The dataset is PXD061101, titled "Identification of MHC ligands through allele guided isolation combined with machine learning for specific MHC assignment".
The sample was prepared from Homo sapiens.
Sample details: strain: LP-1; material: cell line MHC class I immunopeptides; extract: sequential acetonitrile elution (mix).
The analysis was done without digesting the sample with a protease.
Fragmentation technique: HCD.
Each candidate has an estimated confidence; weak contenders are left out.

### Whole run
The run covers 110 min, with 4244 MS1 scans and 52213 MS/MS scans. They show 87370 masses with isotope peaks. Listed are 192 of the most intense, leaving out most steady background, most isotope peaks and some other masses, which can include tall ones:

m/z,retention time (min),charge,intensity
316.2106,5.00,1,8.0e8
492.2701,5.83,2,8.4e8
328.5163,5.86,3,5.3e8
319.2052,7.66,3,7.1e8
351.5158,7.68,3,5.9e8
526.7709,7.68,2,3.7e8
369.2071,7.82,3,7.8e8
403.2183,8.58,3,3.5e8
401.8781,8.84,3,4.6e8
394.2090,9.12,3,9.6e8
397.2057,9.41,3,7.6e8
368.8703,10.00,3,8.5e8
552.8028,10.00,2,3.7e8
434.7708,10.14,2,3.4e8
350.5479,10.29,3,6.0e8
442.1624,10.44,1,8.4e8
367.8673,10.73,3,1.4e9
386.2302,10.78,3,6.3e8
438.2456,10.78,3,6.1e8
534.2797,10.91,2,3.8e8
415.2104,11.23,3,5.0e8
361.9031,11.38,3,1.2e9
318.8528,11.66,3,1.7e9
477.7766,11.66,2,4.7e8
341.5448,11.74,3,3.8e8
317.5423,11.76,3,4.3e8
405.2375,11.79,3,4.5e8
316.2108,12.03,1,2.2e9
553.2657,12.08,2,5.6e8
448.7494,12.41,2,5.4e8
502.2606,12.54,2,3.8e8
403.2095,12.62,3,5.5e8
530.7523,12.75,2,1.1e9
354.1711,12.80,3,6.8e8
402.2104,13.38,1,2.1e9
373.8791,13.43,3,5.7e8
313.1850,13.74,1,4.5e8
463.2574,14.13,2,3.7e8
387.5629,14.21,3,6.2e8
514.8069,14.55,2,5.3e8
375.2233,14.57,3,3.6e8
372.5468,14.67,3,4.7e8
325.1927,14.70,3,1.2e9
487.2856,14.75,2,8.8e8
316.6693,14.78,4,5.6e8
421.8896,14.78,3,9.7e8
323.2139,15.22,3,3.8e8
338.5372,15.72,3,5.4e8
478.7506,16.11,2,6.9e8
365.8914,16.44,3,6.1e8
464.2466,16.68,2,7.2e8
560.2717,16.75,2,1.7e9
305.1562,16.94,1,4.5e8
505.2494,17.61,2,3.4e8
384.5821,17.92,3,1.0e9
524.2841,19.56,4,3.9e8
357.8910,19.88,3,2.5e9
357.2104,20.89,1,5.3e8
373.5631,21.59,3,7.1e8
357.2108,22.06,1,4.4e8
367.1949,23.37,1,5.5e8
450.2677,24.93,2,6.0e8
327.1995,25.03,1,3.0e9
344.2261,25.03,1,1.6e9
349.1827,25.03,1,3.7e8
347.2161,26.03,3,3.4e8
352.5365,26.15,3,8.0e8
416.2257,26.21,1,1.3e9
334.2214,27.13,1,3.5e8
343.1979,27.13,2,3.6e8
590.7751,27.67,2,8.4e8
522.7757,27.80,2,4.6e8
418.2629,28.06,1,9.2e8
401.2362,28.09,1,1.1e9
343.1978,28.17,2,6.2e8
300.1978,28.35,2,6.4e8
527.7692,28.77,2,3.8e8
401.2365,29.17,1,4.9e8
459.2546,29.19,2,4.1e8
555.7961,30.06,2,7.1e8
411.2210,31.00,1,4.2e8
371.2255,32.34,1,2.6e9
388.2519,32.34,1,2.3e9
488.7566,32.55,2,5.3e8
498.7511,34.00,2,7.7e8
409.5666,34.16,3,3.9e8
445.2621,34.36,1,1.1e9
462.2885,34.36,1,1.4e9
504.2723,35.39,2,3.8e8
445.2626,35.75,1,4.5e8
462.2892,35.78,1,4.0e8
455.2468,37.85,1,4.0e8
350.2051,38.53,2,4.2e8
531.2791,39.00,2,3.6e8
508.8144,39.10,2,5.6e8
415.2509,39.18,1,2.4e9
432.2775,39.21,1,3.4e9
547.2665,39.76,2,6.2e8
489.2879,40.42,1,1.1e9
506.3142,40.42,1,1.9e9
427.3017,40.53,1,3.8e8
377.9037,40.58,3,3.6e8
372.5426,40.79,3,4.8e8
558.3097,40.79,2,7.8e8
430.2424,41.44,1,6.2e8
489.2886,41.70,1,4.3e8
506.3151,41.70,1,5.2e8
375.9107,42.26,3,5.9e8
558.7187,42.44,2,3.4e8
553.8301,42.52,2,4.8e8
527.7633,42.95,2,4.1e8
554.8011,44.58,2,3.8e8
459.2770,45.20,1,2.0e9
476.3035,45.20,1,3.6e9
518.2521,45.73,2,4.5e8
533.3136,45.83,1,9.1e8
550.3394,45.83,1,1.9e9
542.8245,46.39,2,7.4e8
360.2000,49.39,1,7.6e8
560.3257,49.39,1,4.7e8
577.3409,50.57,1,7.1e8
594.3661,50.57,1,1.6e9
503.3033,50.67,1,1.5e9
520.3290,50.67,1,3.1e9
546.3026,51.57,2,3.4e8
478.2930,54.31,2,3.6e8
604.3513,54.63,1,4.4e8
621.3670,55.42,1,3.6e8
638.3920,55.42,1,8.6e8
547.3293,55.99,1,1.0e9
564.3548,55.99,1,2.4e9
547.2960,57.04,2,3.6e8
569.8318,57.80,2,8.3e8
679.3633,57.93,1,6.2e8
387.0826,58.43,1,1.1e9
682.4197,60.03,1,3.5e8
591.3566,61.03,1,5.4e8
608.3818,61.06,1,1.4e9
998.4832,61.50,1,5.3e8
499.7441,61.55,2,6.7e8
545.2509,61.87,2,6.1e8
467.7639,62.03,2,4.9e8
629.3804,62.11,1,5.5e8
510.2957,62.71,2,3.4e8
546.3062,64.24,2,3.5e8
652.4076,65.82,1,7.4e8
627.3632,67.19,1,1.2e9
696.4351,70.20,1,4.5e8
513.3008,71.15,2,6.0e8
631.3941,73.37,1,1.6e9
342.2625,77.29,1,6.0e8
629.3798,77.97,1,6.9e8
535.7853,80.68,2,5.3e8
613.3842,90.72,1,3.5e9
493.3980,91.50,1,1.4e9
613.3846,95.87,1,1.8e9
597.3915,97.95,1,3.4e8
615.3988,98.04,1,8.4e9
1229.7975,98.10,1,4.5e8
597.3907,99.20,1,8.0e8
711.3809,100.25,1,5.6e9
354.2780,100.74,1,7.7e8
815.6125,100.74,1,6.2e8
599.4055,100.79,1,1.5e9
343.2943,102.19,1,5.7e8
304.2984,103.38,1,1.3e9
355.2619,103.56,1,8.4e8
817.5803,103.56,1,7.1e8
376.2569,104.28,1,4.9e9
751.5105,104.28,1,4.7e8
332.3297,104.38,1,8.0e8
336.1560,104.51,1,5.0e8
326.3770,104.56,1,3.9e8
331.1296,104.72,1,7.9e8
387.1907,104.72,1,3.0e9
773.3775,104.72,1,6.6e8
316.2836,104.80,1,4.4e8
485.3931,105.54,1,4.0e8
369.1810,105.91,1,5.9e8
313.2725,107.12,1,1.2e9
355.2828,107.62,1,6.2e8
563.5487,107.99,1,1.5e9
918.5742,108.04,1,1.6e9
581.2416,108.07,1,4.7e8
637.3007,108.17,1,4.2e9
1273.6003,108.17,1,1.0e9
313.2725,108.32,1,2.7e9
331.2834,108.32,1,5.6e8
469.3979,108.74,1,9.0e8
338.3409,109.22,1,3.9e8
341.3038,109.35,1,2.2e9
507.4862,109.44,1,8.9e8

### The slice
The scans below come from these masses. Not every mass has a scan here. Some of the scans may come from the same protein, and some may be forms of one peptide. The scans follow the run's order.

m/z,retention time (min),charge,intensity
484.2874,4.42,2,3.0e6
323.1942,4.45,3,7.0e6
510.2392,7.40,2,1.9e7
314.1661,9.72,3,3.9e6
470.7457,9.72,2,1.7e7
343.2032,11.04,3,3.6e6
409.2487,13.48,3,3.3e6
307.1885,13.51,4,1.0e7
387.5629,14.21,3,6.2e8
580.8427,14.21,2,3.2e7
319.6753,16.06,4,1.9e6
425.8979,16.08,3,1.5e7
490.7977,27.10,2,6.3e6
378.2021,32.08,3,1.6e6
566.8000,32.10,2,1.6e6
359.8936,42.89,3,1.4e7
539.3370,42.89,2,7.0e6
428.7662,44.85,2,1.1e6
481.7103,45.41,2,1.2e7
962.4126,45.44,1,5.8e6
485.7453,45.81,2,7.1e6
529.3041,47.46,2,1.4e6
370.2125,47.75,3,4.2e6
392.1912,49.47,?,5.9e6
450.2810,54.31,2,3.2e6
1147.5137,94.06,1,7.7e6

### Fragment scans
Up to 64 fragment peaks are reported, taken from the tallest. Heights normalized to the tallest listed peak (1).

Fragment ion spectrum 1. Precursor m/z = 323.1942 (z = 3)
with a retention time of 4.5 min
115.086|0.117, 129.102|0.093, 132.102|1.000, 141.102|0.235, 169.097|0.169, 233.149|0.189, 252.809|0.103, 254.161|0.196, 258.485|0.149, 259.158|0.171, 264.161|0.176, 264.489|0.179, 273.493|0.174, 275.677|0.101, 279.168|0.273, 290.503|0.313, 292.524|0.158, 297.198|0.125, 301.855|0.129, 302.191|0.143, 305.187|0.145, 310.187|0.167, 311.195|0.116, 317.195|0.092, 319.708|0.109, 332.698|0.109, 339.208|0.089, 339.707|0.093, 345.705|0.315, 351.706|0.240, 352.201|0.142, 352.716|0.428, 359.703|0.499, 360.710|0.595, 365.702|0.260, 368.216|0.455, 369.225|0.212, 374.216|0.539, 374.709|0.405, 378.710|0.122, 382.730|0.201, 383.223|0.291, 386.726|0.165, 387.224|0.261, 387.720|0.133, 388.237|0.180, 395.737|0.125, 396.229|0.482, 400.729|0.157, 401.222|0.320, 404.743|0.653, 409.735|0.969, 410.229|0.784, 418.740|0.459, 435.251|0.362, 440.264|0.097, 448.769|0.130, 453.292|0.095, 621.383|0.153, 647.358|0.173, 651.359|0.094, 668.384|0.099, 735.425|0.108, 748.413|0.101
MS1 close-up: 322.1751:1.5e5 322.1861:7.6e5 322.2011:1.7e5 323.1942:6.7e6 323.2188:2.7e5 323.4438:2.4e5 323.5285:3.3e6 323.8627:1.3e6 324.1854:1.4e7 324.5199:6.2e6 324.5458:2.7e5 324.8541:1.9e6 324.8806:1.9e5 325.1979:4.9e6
Best candidate: APRKPANTL, probability 0.99
Source protein: ATPase MORC2 (MORC2, Q9Y6X9)
Ion assignments: y1 at 132.102, y2 at 233.149, y8²⁺ at 448.769, b2 at 169.097, b4 at 453.292, b5²⁺ at 275.677, b6 at 621.383, b6²⁺ at 311.195, b7 at 735.425, b7²⁺ at 368.216, b8²⁺ at 418.740, b6-H2O²⁺ at 302.191, b7-NH3²⁺ at 359.703, b8-H2O²⁺ at 409.735, b8-NH3²⁺ at 410.229, a2 at 141.102

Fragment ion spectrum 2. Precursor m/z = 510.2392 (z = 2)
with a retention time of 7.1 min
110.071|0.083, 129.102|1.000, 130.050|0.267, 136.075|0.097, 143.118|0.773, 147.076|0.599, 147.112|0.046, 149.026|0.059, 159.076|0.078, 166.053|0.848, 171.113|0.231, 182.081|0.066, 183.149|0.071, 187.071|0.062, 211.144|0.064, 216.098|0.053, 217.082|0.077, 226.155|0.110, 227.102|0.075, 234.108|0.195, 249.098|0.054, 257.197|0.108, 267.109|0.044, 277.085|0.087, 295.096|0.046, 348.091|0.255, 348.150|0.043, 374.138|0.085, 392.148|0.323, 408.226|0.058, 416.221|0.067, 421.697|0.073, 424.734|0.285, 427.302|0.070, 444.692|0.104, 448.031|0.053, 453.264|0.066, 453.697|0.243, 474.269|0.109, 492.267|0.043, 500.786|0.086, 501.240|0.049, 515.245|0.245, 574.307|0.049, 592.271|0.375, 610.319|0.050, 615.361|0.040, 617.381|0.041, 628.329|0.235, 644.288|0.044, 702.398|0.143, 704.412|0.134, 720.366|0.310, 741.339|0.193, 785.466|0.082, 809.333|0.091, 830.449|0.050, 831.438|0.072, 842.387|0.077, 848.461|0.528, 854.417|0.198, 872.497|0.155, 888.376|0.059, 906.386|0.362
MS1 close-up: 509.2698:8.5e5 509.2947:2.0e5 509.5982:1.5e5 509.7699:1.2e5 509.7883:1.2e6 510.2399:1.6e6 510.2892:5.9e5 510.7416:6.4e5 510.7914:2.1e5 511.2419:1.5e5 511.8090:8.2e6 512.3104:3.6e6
Best candidate: IPKSSDPEM(ox), probability 0.99
Source protein: Transcription factor E3 (TFE3, P19532)
Ion assignments: y1 at 166.053, y2 at 295.096, y3 at 392.148, y7 at 809.333, y8 at 906.386, y8²⁺ at 453.697, b2 at 211.144, b6 at 628.329, b8 at 854.417, y2-H2O at 277.085, y3-H2O at 374.138, y8-CH4SO at 842.387, y8-H2O at 888.376, y8-CH4SO²⁺ at 421.697, y8-H2O²⁺ at 444.692, b6-H2O at 610.319, a2 at 183.149, int PKSSD at 515.245

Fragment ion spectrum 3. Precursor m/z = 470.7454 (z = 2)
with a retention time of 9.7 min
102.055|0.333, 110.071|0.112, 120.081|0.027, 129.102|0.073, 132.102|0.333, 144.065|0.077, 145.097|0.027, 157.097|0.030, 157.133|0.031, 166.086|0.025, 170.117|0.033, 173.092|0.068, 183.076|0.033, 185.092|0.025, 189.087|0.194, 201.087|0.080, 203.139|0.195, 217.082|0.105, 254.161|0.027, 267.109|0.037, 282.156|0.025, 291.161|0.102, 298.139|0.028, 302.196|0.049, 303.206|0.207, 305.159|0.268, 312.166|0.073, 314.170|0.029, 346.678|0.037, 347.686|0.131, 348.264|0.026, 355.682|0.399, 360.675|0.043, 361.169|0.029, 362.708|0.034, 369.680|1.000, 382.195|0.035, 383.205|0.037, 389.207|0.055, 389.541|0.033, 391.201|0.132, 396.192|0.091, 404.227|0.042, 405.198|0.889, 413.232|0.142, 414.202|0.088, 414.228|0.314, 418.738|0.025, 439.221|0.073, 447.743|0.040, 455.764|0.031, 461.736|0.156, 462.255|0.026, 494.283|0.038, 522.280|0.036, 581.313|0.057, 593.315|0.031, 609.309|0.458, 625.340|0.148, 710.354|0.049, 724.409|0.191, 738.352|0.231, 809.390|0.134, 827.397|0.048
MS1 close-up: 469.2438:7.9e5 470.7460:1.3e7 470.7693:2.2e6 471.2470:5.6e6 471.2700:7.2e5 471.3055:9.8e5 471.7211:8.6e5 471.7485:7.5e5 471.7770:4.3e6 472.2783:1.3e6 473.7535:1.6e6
Best candidate: DTVRHEAL, probability 0.98
Source protein: Cytoplasmic dynein 1 heavy chain 1 (DYNC1H1, Q14204)
Ion assignments: y1 at 132.102, y2 at 203.139, y5 at 625.340, y6 at 724.409, y6²⁺ at 362.708, y7²⁺ at 413.232, b2 at 217.082, b5 at 609.309, b5²⁺ at 305.159, b6 at 738.352, b6²⁺ at 369.680, b7 at 809.390, b7²⁺ at 405.198, y3-H2O at 314.170, y7-H2O²⁺ at 404.227, b3-H2O at 298.139, b6-H2O²⁺ at 360.675, b6-NH3²⁺ at 361.169, b7-H2O²⁺ at 396.192, a2 at 189.087, a5 at 581.313, a6 at 710.354, prec-H2O²⁺ at 461.736, int EA-CO at 173.092, int EA-H2O at 183.076, int EA at 201.087, int HE at 267.109, int TVRH at 494.283, int VRHE at 522.280, immonium E at 102.055, immonium H at 110.071

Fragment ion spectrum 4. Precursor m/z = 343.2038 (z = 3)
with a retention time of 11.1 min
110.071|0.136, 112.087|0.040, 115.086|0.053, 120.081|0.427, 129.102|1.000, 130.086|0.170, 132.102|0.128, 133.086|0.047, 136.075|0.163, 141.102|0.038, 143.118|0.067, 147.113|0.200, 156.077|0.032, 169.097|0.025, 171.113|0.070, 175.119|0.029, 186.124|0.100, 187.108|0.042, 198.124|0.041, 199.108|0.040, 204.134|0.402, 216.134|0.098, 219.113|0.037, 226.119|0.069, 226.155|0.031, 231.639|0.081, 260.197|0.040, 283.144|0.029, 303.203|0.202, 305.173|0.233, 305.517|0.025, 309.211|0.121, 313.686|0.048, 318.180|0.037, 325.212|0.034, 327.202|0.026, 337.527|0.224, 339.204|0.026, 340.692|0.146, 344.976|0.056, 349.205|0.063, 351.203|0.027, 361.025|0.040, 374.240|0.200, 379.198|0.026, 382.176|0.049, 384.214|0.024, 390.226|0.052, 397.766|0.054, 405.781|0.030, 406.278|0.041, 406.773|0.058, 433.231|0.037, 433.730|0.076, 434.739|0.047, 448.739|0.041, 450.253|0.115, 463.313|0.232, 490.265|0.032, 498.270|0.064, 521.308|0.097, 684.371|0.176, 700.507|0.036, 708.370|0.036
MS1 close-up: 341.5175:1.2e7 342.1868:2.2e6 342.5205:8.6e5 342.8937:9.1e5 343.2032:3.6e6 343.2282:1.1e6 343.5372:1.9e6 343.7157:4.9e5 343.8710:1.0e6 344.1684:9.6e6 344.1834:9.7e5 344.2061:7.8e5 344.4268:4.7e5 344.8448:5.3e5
Best candidate: KSKYFAVGK, probability 0.99
Source protein: Methionine synthase (MTR, Q99707)
Ion assignments: y1 at 147.113, y2 at 204.134, y3 at 303.203, y4 at 374.240, y5 at 521.308, y6 at 684.371, y8²⁺ at 450.253, b2 at 216.134, y1-H2O at 129.102, y1-NH3 at 130.086, y2-H2O at 186.124, y2-NH3 at 187.108, b2-H2O at 198.124, b2-NH3 at 199.108, b3-NH3 at 327.202, b4-NH3 at 490.265, b6-NH3 at 708.370, prec-NH3³⁺ at 337.527, int AV-CO at 143.118, int AV at 171.113, int FA at 219.113, int FAV at 318.180, int SKY at 379.198, int YFA at 382.176, immonium F at 120.081, immonium Y at 136.075

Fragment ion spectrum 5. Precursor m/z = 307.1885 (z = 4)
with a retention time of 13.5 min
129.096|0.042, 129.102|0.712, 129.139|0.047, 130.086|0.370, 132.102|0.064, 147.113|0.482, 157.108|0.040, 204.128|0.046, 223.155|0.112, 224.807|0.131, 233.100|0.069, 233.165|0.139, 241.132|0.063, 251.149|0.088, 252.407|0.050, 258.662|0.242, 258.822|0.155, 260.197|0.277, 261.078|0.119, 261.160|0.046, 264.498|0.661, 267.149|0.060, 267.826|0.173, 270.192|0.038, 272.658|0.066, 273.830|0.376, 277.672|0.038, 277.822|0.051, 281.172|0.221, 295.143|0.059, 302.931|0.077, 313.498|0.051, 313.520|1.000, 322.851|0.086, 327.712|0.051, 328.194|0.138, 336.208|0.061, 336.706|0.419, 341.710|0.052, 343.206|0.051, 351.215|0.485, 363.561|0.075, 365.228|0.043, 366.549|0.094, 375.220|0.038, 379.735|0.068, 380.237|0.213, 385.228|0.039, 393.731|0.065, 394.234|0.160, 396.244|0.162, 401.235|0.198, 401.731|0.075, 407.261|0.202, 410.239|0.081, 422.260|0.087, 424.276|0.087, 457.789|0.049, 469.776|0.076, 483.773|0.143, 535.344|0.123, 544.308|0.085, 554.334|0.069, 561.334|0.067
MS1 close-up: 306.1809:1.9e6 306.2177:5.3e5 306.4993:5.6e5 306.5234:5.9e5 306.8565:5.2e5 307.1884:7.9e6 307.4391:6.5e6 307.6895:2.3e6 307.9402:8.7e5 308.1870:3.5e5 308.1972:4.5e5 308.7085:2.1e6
Best candidate: HIRHKFFLK, probability 0.99
Source protein: 5'-3' exoribonuclease 1 (XRN1, Q8IZH2)
Ion assignments: y1 at 147.113, y2 at 260.197, y3 at 407.261, y4 at 554.334, y4²⁺ at 277.672, y8³⁺ at 363.561, b2 at 251.149, b3²⁺ at 204.128, b4 at 544.308, b4²⁺ at 272.658, b5²⁺ at 336.706, b5³⁺ at 224.807, b6²⁺ at 410.239, b6³⁺ at 273.830, b7²⁺ at 483.773, b7³⁺ at 322.851, y1-H2O at 129.102, y1-NH3 at 130.086, b5-NH3²⁺ at 328.194, b6-H2O²⁺ at 401.235, b6-NH3²⁺ at 401.731, a2 at 223.155, prec-NH3⁴⁺ at 302.931, int RHK at 422.260, int IRHK at 535.344

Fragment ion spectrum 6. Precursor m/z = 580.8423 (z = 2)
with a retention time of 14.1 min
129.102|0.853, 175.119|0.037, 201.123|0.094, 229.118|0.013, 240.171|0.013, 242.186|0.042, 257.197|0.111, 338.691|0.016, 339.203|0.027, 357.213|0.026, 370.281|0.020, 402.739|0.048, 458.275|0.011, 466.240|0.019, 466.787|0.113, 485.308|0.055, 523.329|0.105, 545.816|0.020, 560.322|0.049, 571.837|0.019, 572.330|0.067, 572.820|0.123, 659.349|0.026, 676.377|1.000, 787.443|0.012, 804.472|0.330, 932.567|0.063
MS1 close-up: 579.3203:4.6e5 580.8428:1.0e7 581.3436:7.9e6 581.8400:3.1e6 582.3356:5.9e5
Best candidate: DLKKPIYQR, probability 0.99
Source protein: S-adenosylmethionine synthase isoform type-2 (MAT2A, P31153)
Ion assignments: y1 at 175.119, y3 at 466.240, y5 at 676.377, y5²⁺ at 338.691, y6 at 804.472, y6²⁺ at 402.739, y7 at 932.567, y7²⁺ at 466.787, y8²⁺ at 523.329, b2 at 229.118, b3 at 357.213, b4 at 485.308, y5-NH3 at 659.349, y6-NH3 at 787.443, y7-NH3²⁺ at 458.275, b3-H2O at 339.203, a2 at 201.123, prec-H2O²⁺ at 571.837, prec-NH3²⁺ at 572.330, int LK at 242.186, int KK at 257.197, int LKK at 370.281

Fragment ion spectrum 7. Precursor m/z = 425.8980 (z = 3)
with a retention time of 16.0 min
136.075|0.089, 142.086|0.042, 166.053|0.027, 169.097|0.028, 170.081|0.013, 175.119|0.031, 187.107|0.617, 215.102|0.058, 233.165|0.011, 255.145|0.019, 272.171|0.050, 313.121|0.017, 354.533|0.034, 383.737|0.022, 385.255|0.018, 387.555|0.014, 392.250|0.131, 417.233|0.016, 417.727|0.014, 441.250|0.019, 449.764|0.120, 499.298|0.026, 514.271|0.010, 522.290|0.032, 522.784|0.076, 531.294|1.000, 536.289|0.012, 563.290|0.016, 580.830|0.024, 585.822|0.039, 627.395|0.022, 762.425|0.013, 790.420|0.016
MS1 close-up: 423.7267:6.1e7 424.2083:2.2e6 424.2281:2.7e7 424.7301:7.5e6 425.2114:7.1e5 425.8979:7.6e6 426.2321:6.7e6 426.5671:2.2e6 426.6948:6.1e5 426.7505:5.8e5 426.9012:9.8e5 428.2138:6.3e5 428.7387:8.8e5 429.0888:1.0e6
Best candidate: DVYDRKNIPR, probability 0.99
Source protein: Ras GTPase-activating-like protein IQGAP2 (IQGAP2, Q13576)
Ion assignments: y1 at 175.119, y2 at 272.171, y3 at 385.255, y4 at 499.298, y5 at 627.395, y6²⁺ at 392.250, y7²⁺ at 449.764, y8²⁺ at 531.294, y8³⁺ at 354.533, y9²⁺ at 580.830, y9³⁺ at 387.555, b2 at 215.102, y2-NH3 at 255.145, y6-NH3²⁺ at 383.737, y7-NH3²⁺ at 441.250, y8-H2O²⁺ at 522.290, y8-NH3²⁺ at 522.784, a2 at 187.107, int DRKN at 514.271, int YDRK at 563.290, immonium Y at 136.075

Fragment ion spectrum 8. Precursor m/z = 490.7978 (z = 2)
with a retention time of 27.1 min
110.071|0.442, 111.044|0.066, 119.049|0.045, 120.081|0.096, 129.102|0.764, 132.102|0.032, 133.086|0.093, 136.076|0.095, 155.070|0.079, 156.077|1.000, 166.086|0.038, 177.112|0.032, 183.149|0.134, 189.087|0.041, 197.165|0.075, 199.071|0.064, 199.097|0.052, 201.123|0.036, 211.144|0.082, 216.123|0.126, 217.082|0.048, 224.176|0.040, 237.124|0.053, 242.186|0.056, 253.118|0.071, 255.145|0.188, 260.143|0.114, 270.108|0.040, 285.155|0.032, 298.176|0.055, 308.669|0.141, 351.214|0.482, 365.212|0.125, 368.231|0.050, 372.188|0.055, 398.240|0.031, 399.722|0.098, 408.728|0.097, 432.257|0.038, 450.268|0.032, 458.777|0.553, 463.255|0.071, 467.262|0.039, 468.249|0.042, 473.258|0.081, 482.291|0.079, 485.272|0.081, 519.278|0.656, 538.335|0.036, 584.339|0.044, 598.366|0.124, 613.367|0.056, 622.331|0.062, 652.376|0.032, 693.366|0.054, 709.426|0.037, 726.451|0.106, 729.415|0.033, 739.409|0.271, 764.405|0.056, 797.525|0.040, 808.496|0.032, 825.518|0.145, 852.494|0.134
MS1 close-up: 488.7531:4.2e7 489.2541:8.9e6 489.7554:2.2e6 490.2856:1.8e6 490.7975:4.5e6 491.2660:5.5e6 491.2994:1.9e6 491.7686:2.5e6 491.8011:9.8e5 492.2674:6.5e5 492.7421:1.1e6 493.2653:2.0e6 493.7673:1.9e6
Best candidate: KLSNGLLVH, probability 0.99
Source protein: 5'-3' exoribonuclease 1 (XRN1, Q8IZH2)
Ion assignments: y1 at 156.077, y2 at 255.145, y3 at 368.231, y5 at 538.335, y6 at 652.376, y7 at 739.409, y8 at 852.494, b2 at 242.186, b6 at 613.367, b7 at 726.451, b8 at 825.518, b2-H2O at 224.176, b7-NH3 at 709.426, b8-NH3 at 808.496, a8 at 797.525, int NGL at 285.155, int LSNG at 372.188, int NGLL at 398.240, immonium H at 110.071

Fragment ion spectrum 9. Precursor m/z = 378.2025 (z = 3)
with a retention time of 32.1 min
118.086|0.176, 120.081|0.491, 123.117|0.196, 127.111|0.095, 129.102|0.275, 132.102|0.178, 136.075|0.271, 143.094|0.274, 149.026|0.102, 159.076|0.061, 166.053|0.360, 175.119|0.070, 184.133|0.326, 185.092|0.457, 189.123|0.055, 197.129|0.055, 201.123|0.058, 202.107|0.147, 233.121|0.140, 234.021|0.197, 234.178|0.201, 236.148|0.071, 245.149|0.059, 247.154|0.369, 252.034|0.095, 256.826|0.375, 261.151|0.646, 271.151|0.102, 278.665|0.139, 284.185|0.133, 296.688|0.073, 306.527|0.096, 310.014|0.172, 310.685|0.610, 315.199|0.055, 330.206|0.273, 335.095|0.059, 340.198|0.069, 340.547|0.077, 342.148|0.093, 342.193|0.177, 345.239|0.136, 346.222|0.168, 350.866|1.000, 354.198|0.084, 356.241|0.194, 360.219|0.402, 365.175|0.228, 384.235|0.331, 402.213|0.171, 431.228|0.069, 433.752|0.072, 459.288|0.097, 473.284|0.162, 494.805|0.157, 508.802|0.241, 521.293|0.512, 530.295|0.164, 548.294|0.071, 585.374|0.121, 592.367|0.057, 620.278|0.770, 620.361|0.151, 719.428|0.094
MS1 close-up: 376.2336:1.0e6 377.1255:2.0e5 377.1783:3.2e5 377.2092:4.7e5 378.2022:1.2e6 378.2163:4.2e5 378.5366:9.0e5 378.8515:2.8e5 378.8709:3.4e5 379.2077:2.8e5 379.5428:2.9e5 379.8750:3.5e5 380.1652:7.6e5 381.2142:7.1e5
Best candidate: RNLHVVFTM(ox), probability 0.99
Source protein: Cytoplasmic dynein 1 heavy chain 1 (DYNC1H1, Q14204)
Ion assignments: y1 at 166.053, b2 at 271.151, b3 at 384.235, b4 at 521.293, b4²⁺ at 261.151, b5 at 620.361, b5²⁺ at 310.685, b6 at 719.428, b6²⁺ at 360.219, b7²⁺ at 433.752, a3 at 356.241, a5 at 592.367, immonium F at 120.081

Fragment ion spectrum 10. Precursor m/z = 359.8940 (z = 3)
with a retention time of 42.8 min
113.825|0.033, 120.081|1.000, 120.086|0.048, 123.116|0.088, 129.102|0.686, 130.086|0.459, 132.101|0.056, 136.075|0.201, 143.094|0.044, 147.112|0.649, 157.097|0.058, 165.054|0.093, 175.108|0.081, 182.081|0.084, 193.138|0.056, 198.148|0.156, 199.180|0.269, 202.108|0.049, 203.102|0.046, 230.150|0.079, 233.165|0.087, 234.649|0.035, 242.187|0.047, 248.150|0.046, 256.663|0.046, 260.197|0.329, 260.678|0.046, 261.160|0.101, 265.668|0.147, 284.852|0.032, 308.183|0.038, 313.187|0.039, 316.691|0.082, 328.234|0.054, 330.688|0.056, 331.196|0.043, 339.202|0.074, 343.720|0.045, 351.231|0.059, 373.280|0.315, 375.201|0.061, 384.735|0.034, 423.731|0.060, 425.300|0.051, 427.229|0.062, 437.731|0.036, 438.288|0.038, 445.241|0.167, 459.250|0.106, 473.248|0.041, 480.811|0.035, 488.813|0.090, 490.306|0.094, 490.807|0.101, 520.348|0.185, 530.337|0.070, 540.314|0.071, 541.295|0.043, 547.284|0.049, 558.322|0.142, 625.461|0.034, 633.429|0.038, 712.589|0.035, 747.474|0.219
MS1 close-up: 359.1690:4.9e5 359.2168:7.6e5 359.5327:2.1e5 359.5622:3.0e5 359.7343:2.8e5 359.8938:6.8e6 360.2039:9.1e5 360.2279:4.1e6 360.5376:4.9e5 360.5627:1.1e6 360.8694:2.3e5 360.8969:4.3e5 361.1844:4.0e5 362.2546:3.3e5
Best candidate: TTKNLFLIK, probability 0.99
Source protein: NudC domain-containing protein 1 (NUDCD1, Q96RS6)
Ion assignments: y1 at 147.112, y2 at 260.197, y3 at 373.280, y4 at 520.348, y4²⁺ at 260.678, y5 at 633.429, y6 at 747.474, y7²⁺ at 438.288, y8²⁺ at 488.813, b2 at 203.102, b3 at 331.196, b4 at 445.241, b5 at 558.322, y1-H2O at 129.102, y1-NH3 at 130.086, y2-H2O at 242.187, b3-H2O at 313.187, b3-H2O²⁺ at 157.097, b4-H2O at 427.229, b5-H2O at 540.314, b5-NH3 at 541.295, a2 at 175.108, int TK at 230.150, int LF-CO at 233.165, int LF at 261.160, int NLF at 375.201, immonium F at 120.081

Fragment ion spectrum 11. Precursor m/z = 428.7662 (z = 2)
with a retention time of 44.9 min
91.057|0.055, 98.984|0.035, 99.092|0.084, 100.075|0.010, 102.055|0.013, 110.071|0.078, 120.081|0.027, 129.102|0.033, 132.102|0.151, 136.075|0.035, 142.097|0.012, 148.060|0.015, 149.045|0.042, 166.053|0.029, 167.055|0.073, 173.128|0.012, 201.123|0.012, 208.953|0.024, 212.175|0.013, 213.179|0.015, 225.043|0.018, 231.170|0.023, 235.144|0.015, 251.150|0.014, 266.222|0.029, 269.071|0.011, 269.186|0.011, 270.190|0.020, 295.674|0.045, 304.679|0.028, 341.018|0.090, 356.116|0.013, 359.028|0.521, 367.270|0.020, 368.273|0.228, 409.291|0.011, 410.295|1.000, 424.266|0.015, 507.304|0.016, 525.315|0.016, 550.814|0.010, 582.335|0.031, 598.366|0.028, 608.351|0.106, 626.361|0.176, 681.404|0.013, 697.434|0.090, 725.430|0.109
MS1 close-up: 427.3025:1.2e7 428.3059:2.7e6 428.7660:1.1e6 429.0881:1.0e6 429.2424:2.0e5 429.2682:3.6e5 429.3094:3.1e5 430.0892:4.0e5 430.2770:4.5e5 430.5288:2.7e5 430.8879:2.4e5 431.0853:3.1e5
Best candidate: RPGLTTVL, probability 0.98
Source protein: DnaJ homolog subfamily C member 11 (DNAJC11, Q9NVH1)
Ion assignments: y1 at 132.102, y2 at 231.170, b4 at 424.266, b5 at 525.315, b6 at 626.361, b7 at 725.430, b5-H2O at 507.304, b6-H2O at 608.351, b6-H2O²⁺ at 304.679, a6 at 598.366, a7 at 697.434

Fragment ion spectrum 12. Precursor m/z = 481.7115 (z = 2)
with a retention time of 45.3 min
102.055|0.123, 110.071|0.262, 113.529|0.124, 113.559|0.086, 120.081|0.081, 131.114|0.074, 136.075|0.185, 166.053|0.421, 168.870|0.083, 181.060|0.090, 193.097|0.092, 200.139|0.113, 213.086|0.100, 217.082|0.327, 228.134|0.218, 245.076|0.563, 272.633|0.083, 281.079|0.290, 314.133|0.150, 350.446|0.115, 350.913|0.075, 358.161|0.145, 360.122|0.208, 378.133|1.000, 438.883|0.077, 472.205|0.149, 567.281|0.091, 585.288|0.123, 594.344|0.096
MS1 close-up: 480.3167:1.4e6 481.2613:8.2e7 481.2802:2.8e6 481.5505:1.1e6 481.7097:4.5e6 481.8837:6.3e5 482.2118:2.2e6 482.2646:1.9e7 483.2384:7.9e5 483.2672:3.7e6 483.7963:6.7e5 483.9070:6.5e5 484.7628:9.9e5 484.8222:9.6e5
Best candidate: DEINLPDM(ox), probability 0.99
Source protein: Cytoplasmic dynein 1 heavy chain 1 (DYNC1H1, Q14204)
Ion assignments: y1 at 166.053, y2 at 281.079, y3 at 378.133, b2 at 245.076, b3 at 358.161, b4 at 472.205, b5 at 585.288, y3-CH4SO at 314.133, y3-H2O at 360.122, b5-H2O at 567.281, a2 at 217.082, int IN-CO at 200.139, int PD at 213.086, int IN at 228.134, immonium E at 102.055

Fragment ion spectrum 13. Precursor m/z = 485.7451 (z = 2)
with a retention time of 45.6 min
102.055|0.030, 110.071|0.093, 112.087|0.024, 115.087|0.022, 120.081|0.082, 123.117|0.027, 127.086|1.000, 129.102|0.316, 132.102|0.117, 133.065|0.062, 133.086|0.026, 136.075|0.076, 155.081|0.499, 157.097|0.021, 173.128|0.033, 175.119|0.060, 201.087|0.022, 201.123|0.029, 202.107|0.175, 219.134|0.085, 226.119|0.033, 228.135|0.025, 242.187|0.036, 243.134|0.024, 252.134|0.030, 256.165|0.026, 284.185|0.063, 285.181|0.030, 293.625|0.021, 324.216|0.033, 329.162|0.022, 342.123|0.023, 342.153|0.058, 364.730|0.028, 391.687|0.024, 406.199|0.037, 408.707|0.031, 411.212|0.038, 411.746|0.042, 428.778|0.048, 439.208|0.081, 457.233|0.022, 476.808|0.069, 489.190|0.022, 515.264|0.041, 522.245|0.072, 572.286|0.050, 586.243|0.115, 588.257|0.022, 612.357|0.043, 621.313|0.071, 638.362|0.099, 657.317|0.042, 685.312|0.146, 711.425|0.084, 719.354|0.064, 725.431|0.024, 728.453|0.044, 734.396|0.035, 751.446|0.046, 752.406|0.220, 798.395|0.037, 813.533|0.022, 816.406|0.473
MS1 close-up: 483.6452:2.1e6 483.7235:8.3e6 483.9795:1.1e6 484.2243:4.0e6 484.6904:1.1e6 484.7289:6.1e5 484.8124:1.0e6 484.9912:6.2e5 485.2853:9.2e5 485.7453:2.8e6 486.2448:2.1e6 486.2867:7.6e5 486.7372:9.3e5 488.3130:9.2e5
Best candidate: GPPFGHM(ox)VL, probability 0.99
Source protein: Protein O-mannosyl-transferase 1 (POMT1, Q9Y6A1)
Ion assignments: y1 at 132.102, y4 at 515.264, y5 at 572.286, y6 at 719.354, y7 at 816.406, y7²⁺ at 408.707, y8²⁺ at 457.233, b2 at 155.081, b3 at 252.134, y7-CH4SO at 752.406, a2 at 127.086, int GHM(ox) at 342.123, int FGH at 342.153, int PFGH at 439.208, int FGHM(ox) at 489.190, int PFGHM(ox) at 586.243, int PFGHM(ox)V at 685.312, immonium H at 110.071, immonium F at 120.081

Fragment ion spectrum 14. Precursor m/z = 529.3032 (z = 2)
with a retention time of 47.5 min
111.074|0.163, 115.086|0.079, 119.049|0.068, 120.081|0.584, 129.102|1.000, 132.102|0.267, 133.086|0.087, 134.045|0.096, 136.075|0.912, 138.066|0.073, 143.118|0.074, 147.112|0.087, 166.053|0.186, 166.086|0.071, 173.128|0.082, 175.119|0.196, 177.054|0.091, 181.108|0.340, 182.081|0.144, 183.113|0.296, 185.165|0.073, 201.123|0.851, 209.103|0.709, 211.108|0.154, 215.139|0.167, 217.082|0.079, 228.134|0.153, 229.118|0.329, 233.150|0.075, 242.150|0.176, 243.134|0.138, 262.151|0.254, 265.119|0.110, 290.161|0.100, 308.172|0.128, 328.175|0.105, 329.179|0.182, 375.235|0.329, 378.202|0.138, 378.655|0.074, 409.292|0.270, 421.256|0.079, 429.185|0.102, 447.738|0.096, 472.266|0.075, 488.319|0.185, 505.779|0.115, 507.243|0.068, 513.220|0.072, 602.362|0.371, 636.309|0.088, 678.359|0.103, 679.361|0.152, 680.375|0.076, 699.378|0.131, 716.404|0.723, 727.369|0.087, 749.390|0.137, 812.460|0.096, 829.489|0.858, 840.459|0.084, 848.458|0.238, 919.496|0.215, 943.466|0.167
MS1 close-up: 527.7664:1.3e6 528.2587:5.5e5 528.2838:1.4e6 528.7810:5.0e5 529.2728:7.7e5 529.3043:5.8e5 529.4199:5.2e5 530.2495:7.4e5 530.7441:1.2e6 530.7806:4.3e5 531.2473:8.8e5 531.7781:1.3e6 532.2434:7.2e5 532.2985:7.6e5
Best candidate: EVLNNLISR, probability 0.99
Source protein: Serine-protein kinase ATM (ATM, Q13315)
Ion assignments: y1 at 175.119, y2 at 262.151, y3 at 375.235, y4 at 488.319, y5 at 602.362, y6 at 716.404, y7 at 829.489, b2 at 229.118, y6-NH3 at 699.378, y7-NH3 at 812.460, b2-H2O at 211.108, a2 at 201.123

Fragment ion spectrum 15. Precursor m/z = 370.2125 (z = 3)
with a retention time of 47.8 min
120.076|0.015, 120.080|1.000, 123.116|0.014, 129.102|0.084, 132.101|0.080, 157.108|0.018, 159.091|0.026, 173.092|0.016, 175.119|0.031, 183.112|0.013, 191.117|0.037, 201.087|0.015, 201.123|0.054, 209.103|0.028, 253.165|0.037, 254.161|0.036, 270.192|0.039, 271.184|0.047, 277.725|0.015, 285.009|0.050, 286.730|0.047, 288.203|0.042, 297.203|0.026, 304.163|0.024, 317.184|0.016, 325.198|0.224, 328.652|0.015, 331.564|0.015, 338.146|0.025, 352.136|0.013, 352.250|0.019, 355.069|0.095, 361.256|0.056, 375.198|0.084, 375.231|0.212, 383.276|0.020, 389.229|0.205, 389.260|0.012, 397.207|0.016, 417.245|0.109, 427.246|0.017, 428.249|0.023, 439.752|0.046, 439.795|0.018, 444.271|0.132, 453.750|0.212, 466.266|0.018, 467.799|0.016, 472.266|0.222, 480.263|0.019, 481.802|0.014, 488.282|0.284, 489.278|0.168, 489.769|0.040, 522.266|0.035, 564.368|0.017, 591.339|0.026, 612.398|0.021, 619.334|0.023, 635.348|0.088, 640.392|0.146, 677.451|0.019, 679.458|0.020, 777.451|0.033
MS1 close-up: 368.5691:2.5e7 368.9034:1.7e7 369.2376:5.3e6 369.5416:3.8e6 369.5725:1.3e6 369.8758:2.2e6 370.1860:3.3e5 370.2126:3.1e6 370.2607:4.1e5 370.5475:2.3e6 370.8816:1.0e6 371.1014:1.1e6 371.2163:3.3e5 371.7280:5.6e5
Best candidate: IRIWAHEAL, probability 0.99
Source protein: Cytoplasmic dynein 1 heavy chain 1 (DYNC1H1, Q14204)
Ion assignments: y1 at 132.101, b2 at 270.192, b3 at 383.276, b5 at 640.392, b6 at 777.451, b6²⁺ at 389.229, b7²⁺ at 453.750, y5-H2O at 522.266, b2-NH3 at 253.165, b8-H2O²⁺ at 480.263, a5 at 612.398, int AHE at 338.146, immonium W at 159.091

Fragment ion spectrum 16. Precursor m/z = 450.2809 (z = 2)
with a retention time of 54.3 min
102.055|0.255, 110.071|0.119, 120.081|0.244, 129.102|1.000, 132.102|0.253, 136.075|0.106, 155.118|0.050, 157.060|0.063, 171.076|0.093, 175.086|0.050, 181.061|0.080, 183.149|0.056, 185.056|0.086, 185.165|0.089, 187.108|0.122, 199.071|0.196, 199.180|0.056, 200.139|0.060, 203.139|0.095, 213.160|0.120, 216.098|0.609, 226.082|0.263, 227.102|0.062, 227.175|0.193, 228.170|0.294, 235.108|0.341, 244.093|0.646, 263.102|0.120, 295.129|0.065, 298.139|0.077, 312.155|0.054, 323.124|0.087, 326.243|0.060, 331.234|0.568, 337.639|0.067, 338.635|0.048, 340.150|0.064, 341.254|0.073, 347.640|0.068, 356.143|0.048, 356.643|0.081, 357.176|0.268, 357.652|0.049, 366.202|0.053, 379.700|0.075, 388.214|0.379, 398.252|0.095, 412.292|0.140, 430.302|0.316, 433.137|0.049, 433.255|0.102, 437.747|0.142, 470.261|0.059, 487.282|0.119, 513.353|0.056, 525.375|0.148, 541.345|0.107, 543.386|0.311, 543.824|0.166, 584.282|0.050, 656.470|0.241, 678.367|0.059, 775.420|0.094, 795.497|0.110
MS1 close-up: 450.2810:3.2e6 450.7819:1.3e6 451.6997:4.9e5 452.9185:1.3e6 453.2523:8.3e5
Best candidate: NELLVKAL, probability 0.98
Source protein: Heat shock protein 75 kDa, mitochondrial (TRAP1, Q12931)
Ion assignments: y1 at 132.102, y2 at 203.139, y3 at 331.234, y4 at 430.302, y5 at 543.386, y6 at 656.470, b2 at 244.093, b3 at 357.176, b4 at 470.261, y4-H2O at 412.292, b2-H2O at 226.082, b3-NH3 at 340.150, a2 at 216.098, int LLV at 326.243, int LVK at 341.254, immonium E at 102.055

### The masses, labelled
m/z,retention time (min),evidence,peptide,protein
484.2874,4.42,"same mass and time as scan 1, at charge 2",APRKPANTL,MORC2
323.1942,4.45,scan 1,APRKPANTL,MORC2
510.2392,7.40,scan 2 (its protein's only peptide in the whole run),IPKSSDPEM(ox),TFE3 (rests on one peptide)
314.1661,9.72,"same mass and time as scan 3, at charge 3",DTVRHEAL,DYNC1H1
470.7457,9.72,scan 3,DTVRHEAL,DYNC1H1
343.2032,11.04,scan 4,KSKYFAVGK,MTR
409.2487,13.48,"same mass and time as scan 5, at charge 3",HIRHKFFLK,XRN1
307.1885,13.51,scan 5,HIRHKFFLK,XRN1
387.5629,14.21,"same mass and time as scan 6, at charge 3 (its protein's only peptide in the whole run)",DLKKPIYQR,MAT2A (rests on one peptide)
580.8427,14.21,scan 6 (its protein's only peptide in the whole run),DLKKPIYQR,MAT2A (rests on one peptide)
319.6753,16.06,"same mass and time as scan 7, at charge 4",DVYDRKNIPR,IQGAP2
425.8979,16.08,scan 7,DVYDRKNIPR,IQGAP2
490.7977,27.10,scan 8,KLSNGLLVH,XRN1
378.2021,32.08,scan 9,RNLHVVFTM(ox),DYNC1H1
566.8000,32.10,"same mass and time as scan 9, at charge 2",RNLHVVFTM(ox),DYNC1H1
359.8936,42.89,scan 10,TTKNLFLIK,NUDCD1
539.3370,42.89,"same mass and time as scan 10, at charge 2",TTKNLFLIK,NUDCD1
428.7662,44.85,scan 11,RPGLTTVL,DNAJC11
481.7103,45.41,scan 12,DEINLPDM(ox),DYNC1H1
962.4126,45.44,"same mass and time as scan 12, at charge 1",DEINLPDM(ox),DYNC1H1
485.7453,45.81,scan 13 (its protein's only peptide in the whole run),GPPFGHM(ox)VL,POMT1 (rests on one peptide)
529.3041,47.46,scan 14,EVLNNLISR,ATM
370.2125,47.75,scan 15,IRIWAHEAL,DYNC1H1
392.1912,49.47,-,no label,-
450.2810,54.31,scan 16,NELLVKAL,TRAP1
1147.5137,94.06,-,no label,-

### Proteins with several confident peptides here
- Scans 3, 9, 12 and 15: 4 peptides of Cytoplasmic dynein 1 heavy chain 1 (DYNC1H1, Q14204). These scans cover residues 2573-2580, 2664-2671, 2822-2830 and 3060-3068 of its 4646 residues.
- Scans 5 and 8: 2 peptides of 5'-3' exoribonuclease 1 (XRN1, Q8IZH2). These scans cover residues 664-672 and 1475-1483 of its 1706 residues.